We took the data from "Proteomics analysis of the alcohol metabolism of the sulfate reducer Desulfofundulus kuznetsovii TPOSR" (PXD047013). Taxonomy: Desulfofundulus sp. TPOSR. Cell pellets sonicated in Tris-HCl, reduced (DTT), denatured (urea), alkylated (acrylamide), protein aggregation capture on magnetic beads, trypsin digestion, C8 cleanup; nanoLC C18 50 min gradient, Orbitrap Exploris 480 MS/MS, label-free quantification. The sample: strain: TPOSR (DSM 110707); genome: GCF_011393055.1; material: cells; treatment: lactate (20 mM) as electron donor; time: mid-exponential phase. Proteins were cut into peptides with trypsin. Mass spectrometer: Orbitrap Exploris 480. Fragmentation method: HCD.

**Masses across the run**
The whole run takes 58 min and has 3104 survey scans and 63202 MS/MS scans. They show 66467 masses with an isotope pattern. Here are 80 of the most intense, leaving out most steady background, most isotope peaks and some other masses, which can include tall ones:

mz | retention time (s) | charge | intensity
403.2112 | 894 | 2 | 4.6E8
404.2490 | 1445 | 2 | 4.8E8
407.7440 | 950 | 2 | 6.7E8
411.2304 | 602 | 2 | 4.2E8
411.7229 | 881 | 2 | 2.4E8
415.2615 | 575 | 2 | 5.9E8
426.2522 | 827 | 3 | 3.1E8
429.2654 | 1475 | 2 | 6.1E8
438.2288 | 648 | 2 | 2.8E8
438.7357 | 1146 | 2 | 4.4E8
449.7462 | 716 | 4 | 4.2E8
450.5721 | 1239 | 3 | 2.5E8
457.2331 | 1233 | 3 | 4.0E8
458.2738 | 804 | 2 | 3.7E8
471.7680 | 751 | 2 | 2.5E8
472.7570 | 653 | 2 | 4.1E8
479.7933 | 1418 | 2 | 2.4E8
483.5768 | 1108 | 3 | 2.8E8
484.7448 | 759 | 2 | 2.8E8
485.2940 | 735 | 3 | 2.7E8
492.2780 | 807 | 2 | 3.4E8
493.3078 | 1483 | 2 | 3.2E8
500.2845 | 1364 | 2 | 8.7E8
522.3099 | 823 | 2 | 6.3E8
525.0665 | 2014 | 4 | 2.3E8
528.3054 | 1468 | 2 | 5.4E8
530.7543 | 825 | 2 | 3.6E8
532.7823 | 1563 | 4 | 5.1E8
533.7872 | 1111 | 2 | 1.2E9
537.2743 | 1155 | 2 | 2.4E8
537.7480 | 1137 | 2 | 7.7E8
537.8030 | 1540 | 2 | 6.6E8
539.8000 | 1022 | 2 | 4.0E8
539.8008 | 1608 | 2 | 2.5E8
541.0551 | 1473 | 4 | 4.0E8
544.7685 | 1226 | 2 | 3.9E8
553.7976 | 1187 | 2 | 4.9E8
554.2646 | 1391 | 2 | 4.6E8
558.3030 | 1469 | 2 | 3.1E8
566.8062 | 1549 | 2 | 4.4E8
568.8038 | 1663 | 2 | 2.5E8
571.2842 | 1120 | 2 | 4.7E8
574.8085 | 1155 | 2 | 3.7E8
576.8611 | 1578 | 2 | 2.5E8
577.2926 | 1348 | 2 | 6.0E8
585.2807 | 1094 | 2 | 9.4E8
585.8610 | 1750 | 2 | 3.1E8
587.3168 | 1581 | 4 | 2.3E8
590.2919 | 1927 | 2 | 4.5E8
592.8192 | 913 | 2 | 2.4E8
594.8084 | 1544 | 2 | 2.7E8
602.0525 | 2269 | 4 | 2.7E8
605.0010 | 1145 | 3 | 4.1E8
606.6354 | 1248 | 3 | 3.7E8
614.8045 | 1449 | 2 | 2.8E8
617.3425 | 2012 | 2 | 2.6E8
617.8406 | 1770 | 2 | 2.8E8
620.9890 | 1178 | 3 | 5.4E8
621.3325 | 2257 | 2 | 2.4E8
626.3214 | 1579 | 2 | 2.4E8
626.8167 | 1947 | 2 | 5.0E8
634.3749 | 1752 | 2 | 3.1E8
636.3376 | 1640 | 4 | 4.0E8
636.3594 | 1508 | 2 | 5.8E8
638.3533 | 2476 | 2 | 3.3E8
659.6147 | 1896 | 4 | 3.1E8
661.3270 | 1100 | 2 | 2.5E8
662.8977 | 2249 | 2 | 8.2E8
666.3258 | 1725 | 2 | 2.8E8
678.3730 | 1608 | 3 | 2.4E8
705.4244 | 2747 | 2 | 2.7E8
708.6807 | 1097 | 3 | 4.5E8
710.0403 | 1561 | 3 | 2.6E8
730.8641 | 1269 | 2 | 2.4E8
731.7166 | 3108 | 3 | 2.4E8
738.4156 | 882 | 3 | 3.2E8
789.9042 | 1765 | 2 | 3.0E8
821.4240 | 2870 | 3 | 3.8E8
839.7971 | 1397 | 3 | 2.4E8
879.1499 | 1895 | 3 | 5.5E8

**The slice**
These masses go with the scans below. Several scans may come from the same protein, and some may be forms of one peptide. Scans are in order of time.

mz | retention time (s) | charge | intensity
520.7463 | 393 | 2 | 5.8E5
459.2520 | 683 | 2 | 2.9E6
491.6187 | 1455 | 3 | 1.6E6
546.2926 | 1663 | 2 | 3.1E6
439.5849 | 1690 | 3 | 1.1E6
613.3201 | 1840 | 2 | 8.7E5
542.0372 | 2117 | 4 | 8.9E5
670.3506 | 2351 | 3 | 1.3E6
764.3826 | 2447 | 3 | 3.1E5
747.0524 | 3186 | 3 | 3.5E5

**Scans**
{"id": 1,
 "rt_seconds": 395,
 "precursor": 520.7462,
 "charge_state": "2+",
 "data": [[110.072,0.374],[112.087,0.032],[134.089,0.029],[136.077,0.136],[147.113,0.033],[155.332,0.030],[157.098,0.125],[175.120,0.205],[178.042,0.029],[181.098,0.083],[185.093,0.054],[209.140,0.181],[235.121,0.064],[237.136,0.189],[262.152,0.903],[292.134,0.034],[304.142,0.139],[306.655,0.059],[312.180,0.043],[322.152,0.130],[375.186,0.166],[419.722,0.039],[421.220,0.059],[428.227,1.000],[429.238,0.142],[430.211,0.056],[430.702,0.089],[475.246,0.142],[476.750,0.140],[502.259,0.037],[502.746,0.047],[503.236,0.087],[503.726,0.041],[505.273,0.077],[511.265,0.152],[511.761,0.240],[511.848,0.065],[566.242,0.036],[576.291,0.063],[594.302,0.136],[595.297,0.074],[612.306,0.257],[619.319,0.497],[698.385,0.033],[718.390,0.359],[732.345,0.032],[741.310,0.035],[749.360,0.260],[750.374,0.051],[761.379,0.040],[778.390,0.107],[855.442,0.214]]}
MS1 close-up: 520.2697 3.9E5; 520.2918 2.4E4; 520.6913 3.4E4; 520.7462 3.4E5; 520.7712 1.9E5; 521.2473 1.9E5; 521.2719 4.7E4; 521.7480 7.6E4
Candidates, best first:
1) YQHHYHR (confidence 95%)
From: a variant or close relative of Pyrophosphatase PpaX (SAMN02745219_03477, A0A1M6MMG3, Desulfofundulus thermosubterraneus)
Annotated peaks:
y1: 175.120
y2: 312.180
y3: 475.246
y4: 612.306
y4^2+: 306.655
y5: 749.360
y5^2+: 375.186
b2: 292.134
b4: 566.242
y5-17: 732.345
y6-17^2+: 430.702
Imm-H: 110.072
Imm-R-17: 112.087
Imm-Y: 136.077
Likely interfering peptide: SPHVNKDSR, 2+, precursor 520.27. Ions: b2 185.093, y2 262.152, b3 322.152, b4 421.220, y4 505.273, y5 619.319, y6 718.390, b7 778.390

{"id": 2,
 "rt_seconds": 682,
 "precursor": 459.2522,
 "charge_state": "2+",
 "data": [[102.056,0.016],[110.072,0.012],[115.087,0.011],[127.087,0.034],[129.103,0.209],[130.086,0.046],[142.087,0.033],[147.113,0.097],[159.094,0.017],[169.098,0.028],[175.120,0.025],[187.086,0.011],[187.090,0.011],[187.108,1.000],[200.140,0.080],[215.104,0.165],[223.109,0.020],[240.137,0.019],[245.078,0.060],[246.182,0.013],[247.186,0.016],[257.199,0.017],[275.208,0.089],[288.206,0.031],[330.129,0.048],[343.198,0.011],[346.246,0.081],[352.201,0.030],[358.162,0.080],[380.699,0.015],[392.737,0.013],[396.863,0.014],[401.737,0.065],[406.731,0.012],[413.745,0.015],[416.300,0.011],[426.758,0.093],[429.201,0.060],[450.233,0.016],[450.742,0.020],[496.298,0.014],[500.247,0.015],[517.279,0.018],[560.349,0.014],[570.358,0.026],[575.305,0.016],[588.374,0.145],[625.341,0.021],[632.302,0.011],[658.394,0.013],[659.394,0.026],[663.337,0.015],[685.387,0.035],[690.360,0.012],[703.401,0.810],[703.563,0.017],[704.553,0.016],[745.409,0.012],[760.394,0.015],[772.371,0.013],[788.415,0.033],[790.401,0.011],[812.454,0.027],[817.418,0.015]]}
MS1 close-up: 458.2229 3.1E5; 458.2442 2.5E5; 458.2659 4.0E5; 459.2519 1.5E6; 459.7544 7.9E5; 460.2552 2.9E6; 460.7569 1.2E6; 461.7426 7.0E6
Candidates, best first:
1) DVDELAKK (confidence 99%)
From: CGGC domain-containing protein (GFC01_06435, A0A6N7IQV6, Desulfofundulus thermobenzoicus)
Annotated peaks:
y1: 147.113
y2: 275.208
y3: 346.246
y5: 588.374
y6: 703.401
y6^2+: 352.201
y7^2+: 401.737
b2: 215.104
b3: 330.129
y1-18: 129.103
y1-17: 130.086
y2-18: 257.199
y5-18: 570.358
y6-18: 685.387
y6-18^2+: 343.198
y7-18^2+: 392.737
a2: 187.108
p-17^2+: 450.742
int(AK): 200.140
int(DE): 245.078
int(DEL): 358.162
int(DELA): 429.201
Imm-E: 102.056

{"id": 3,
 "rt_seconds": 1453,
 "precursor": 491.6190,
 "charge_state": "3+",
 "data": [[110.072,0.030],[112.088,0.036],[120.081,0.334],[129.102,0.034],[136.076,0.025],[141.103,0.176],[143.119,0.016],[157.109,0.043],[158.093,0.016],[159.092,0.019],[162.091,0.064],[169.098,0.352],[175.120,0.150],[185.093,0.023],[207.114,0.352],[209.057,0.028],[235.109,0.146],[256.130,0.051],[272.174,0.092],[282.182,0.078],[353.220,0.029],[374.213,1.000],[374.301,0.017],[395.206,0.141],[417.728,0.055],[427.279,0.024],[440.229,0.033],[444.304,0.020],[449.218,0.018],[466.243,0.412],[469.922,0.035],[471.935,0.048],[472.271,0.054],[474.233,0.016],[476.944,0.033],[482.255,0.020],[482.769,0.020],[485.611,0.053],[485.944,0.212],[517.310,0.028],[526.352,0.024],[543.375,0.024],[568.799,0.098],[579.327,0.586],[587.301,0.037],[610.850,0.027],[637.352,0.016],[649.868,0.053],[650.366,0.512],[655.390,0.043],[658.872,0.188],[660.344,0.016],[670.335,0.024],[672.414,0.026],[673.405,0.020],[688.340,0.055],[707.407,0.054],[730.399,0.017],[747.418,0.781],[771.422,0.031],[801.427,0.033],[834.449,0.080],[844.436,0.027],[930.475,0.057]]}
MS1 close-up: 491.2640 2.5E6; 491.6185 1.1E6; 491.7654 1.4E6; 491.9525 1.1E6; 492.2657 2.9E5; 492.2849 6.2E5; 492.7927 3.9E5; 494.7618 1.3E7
Candidates, best first:
1) RPGEFTLEVIRR (confidence 99%)
From: L-threonine dehydratase catabolic TdcB (SAMN02745219_00760, A0A1M6CUN2, Desulfofundulus thermosubterraneus)
Annotated peaks:
y1: 175.120
y3: 444.304
y4: 543.375
y5: 672.414
y8^2+: 517.310
y11^2+: 658.872
b4: 440.229
b5: 587.301
b6: 688.340
b7: 801.427
b8: 930.475
b11^2+: 649.868
y1-18: 157.109
y1-17: 158.093
y3-17: 427.279
y4-17: 526.352
y5-17: 655.390
y11-17^2+: 650.366
b6-18: 670.335
a6: 660.344
p-18^3+: 485.611
p-17^3+: 485.944
Imm-R-17: 112.088
Imm-F: 120.081

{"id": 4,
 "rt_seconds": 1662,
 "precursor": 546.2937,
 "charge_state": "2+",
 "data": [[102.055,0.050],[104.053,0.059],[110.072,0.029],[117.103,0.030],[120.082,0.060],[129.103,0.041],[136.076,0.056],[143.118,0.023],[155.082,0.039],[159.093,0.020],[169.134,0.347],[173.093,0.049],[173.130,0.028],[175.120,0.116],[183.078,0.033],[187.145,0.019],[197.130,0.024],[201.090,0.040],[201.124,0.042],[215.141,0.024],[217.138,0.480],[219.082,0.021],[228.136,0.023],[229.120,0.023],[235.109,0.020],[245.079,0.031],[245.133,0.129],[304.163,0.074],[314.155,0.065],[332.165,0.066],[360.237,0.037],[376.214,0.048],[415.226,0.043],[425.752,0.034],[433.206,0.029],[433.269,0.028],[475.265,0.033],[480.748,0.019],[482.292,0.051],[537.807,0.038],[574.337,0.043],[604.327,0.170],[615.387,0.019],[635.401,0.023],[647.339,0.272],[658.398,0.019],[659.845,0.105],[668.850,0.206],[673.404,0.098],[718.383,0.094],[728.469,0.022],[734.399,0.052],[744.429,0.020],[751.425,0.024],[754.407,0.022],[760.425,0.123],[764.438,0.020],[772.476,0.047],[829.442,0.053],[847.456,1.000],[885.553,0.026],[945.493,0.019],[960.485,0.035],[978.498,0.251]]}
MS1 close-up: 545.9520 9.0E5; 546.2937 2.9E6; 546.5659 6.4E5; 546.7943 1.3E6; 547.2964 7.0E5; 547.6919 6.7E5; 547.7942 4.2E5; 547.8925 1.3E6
Candidates, best first:
1) IMSLTLEER (confidence 99%)
From: L-threonine dehydratase catabolic TdcB (SAMN02745219_00760, A0A1M6CUN2, Desulfofundulus thermosubterraneus)
Annotated peaks:
y1: 175.120
y2: 304.163
y3: 433.206
y5: 647.339
y6: 760.425
y7: 847.456
y8: 978.498
b2: 245.133
b3: 332.165
y7-18: 829.442
y7-18^2+: 415.226
y8-18: 960.485
y8-18^2+: 480.748
b3-18: 314.155
a2: 217.138
int(SL-28): 173.130
int(LT-28): 187.145
int(LT-18): 197.130
int(SL): 201.124
int(LT): 215.141
int(MS): 219.082
Imm-E: 102.055
Imm-M: 104.053

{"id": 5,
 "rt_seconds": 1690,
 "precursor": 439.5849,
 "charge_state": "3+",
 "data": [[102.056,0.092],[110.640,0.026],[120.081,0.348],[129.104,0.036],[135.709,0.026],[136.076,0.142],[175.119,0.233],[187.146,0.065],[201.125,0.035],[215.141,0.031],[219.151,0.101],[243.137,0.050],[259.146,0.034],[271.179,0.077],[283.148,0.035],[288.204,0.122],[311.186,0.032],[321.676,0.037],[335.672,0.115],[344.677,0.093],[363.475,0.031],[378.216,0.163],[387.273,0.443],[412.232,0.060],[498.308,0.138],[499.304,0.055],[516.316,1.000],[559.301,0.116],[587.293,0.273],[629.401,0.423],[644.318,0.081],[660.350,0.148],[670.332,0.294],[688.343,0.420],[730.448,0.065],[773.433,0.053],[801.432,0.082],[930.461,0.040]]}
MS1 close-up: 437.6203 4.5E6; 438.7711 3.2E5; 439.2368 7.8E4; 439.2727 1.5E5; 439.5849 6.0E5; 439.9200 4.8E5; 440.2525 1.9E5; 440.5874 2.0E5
Against scan 3, the neutral mass is about 156.10 Da lighter. Recurring here: scan 3's b5, b6, b7 and y1. Moved by the same mass: scan 3's y3 to 288.204 (y2 here), y4 to 387.273 (y3 here), y5 to 516.316 (y4 here).
Candidates, best first:
1) RPGEFTLEVIR (confidence 99%)
From: L-threonine dehydratase catabolic TdcB (SAMN02745219_00760, A0A1M6CUN2, Desulfofundulus thermosubterraneus)
Annotated peaks:
y1: 175.119
y2: 288.204
y3: 387.273
y4: 516.316
y5: 629.401
y6: 730.448
b3: 311.186
b5: 587.293
b6: 688.343
b6^2+: 344.677
b7: 801.432
y2-17: 271.179
y4-18: 498.308
b6-18: 670.332
b6-18^2+: 335.672
a5: 559.301
a6: 660.350
a7: 773.433
int(TL-28): 187.146
int(TL): 215.141
int(LE): 243.137
Imm-E: 102.056
Imm-F: 120.081

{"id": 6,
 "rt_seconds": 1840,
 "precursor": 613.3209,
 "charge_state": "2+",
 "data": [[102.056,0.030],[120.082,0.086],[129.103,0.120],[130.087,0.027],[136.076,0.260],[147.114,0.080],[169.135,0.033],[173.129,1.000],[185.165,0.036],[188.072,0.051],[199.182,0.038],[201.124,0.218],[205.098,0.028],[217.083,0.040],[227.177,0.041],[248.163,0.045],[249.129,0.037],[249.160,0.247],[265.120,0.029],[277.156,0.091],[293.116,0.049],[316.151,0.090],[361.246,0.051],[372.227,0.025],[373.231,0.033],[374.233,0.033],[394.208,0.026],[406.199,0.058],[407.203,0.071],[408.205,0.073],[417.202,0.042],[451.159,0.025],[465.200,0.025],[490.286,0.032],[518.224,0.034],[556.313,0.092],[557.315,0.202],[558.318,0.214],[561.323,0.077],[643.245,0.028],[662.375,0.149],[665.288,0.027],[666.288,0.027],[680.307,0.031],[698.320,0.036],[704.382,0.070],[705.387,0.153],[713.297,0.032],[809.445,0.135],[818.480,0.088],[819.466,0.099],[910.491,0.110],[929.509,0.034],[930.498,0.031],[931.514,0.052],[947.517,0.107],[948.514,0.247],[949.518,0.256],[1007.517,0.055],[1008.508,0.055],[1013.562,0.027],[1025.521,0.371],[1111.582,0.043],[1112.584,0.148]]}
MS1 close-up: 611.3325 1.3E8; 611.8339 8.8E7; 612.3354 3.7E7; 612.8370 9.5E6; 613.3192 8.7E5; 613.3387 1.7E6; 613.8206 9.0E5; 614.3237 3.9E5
Candidates, best first:
1) SIDTFTAELTK (confidence 99%)
From: Glycosyltransferase involved in cell wall bisynthesis (SAMN02745219_00889, A0A1M6DFF7, Desulfofundulus thermosubterraneus)
Annotated peaks:
y1: 147.114
y2: 248.163
y3: 361.246
y4: 490.286
y5: 561.323
y6: 662.375
y7: 809.445
y8: 910.491
y9: 1025.521
b2: 201.124
b3: 316.151
b4: 417.202
y1-18: 129.103
y1-17: 130.087
y9-18: 1007.517
y9-17: 1008.508
a2: 173.129
int(DT): 217.083
int(DTFT): 465.200
Imm-E: 102.056
Imm-F: 120.082

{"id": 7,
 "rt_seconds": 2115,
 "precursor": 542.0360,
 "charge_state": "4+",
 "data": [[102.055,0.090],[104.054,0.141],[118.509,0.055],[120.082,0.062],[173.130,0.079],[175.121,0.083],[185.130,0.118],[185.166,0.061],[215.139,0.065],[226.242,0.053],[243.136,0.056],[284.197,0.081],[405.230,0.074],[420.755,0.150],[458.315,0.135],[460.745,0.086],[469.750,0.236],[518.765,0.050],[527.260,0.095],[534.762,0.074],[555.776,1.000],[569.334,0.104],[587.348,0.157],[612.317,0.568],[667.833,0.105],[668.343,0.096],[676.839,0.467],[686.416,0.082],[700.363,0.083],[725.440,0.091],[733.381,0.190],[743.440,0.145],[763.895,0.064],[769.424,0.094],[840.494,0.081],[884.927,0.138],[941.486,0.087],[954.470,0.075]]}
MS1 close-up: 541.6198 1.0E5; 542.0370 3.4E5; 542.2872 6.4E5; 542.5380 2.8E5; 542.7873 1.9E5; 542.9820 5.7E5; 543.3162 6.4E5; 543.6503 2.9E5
Candidates, best first:
1) IAVLGDMLELGDEAQAAHRR (confidence 99%)
From: UDP-N-acetylmuramoyl-tripeptide--D-alanyl-D-alanine ligase (murF, A0A1M6CD42, Desulfofundulus thermosubterraneus)
Annotated peaks:
y1: 175.121
y7^2+: 405.230
y8^2+: 469.750
y9^2+: 527.260
y10^2+: 555.776
y11^2+: 612.317
y12^2+: 676.839
y13^2+: 733.381
y16^2+: 884.927
b2: 185.130
b3: 284.197
b6: 569.334
y8-18^2+: 460.745
y12-18^2+: 667.833
int(LE-28): 215.139
int(LE): 243.136
Imm-E: 102.055
Imm-M: 104.054

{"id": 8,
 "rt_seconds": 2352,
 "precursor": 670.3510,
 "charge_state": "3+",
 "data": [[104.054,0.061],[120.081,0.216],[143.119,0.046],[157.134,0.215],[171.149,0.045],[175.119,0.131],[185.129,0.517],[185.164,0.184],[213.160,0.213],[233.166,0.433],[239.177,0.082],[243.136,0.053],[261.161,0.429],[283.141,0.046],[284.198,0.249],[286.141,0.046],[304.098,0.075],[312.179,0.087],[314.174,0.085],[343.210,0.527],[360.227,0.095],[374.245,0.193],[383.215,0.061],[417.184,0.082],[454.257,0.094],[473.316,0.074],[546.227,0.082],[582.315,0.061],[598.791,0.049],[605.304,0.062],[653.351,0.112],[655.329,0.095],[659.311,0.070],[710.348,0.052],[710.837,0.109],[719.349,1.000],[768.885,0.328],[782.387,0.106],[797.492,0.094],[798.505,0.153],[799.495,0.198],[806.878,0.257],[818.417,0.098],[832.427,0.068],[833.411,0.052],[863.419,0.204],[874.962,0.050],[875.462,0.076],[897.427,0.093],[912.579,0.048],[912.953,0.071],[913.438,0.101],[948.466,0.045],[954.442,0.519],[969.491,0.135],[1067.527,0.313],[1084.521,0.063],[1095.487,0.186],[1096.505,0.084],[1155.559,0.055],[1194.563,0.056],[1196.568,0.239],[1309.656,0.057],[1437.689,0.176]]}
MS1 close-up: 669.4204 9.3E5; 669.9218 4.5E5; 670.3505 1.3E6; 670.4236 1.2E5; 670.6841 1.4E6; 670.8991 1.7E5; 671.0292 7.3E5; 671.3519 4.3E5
Compared with scan 7, this peptide measures about 156.08 Da lighter. Recurring here: scan 7's b2, b3 and y1. Moved by the same mass, divided by the ion's charge: that scan's y12^2+ to 598.791 (y11^2+ here), y13^2+ to 655.329 (y12^2+ here), y16^2+ to 806.878 (y15^2+ here).
Candidates, best first:
1) IAVLGDMLELGDEAQAAHR (confidence 90%)
From: UDP-N-acetylmuramoyl-tripeptide--D-alanyl-D-alanine ligase (murF, A0A1M6CD42, Desulfofundulus thermosubterraneus)
Annotated peaks:
y1: 175.119
y2: 312.179
y3: 383.215
y4: 454.257
y5: 582.315
y6: 653.351
y7: 782.387
y8: 897.427
y9: 954.442
y10: 1067.527
y11: 1196.568
y11^2+: 598.791
y12: 1309.656
y12^2+: 655.329
y15^2+: 806.878
y16^2+: 863.419
y17^2+: 912.953
y18^2+: 948.466
b2: 185.129
b3: 284.198
a2: 157.134
int(LGD): 286.141
int(GDM): 304.098
int(LGDM): 417.184
Imm-M: 104.054

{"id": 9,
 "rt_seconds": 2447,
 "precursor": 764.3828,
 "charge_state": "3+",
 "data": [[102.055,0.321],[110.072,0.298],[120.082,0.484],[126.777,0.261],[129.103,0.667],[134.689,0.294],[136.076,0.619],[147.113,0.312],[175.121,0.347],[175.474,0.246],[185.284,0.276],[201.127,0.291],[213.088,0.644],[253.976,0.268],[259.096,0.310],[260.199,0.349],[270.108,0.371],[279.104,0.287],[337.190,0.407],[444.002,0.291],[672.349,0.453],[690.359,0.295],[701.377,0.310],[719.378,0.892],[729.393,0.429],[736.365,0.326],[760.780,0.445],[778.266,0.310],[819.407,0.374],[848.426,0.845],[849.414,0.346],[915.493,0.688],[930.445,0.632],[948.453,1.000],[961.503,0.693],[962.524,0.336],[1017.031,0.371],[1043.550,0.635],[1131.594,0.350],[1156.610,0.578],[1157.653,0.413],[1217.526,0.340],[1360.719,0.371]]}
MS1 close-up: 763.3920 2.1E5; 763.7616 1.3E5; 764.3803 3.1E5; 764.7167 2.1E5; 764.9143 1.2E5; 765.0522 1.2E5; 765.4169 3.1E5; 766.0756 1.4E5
Candidates, best first:
1) EELERYQPDGLLESWADLK (confidence 99%)
From: Pyrophosphatase PpaX (SAMN02745219_03477, A0A1M6MMG3, Desulfofundulus thermosubterraneus)
Annotated peaks:
y1: 147.113
y2: 260.199
y6: 719.378
y7: 848.426
y8: 961.503
y10: 1131.594
y12^2+: 672.349
y13^2+: 736.365
y17^2+: 1017.031
b2: 259.096
b7: 948.453
b10: 1217.526
y1-18: 129.103
y6-18: 701.377
b7-18: 930.445
a1: 102.055
int(PD): 213.088
int(PDG): 270.108
Imm-Y: 136.076

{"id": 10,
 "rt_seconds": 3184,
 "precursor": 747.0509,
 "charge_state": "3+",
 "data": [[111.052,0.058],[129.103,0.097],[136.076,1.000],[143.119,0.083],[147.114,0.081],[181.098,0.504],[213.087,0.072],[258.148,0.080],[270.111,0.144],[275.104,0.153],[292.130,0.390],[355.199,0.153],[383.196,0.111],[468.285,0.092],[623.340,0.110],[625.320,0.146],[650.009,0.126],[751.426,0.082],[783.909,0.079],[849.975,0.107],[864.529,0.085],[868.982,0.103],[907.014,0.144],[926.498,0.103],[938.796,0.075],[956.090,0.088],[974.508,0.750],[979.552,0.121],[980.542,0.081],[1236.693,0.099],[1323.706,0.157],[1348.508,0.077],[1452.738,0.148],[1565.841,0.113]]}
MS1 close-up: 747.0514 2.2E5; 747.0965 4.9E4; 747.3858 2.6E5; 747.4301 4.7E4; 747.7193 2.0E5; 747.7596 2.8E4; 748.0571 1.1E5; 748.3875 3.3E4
Candidates, best first:
1) YQPDGLLESWADLKSFLEK (confidence 99%)
From: Pyrophosphatase PpaX (SAMN02745219_03477, A0A1M6MMG3, Desulfofundulus thermosubterraneus)
Annotated peaks:
y1: 147.114
y5: 623.340
y6: 751.426
y7: 864.529
y8: 979.552
y11: 1323.706
y12: 1452.738
y13: 1565.841
y17^2+: 974.508
y17^3+: 650.009
b2: 292.130
y1-18: 129.103
y2-18: 258.148
b2-17: 275.104
int(PD): 213.087
int(PDG): 270.111
int(PDGL): 383.196
int(PDGLLE): 625.320
Imm-Y: 136.076

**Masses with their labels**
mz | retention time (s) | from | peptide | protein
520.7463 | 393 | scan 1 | YQHHYHR | a variant or close relative of Pyrophosphatase PpaX (A0A1M6MMG3)
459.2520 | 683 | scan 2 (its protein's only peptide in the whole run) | DVDELAKK | CGGC domain-containing protein (A0A6N7IQV6) (rests on one peptide)
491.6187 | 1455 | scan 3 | RPGEFTLEVIRR | L-threonine dehydratase catabolic TdcB (A0A1M6CUN2)
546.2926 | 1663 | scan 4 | IMSLTLEER | L-threonine dehydratase catabolic TdcB (A0A1M6CUN2)
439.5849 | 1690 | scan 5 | RPGEFTLEVIR | L-threonine dehydratase catabolic TdcB (A0A1M6CUN2)
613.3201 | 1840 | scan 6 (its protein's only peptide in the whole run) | SIDTFTAELTK | Glycosyltransferase involved in cell wall bisynthesis (A0A1M6DFF7) (rests on one peptide)
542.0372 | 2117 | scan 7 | IAVLGDMLELGDEAQAAHRR | murF
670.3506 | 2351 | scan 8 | IAVLGDMLELGDEAQAAHR | murF
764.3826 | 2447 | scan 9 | EELERYQPDGLLESWADLK | Pyrophosphatase PpaX (A0A1M6MMG3)
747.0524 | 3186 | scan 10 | YQPDGLLESWADLKSFLEK | Pyrophosphatase PpaX (A0A1M6MMG3)

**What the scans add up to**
- Scans 1, 9 and 10: 3 peptides of Pyrophosphatase PpaX (SAMN02745219_03477, A0A1M6MMG3, Desulfofundulus thermosubterraneus) or of its close relatives.
- Scans 3, 4 and 5: 3 peptides of L-threonine dehydratase catabolic TdcB (SAMN02745219_00760, A0A1M6CUN2, Desulfofundulus thermosubterraneus). These scans cover residues 62-70 and 238-249 of its 404 residues.
- Scans 7 and 8: 2 peptides of UDP-N-acetylmuramoyl-tripeptide--D-alanyl-D-alanine ligase (murF, A0A1M6CD42, Desulfofundulus thermosubterraneus). These scans cover residues 360-379 of its 456 residues.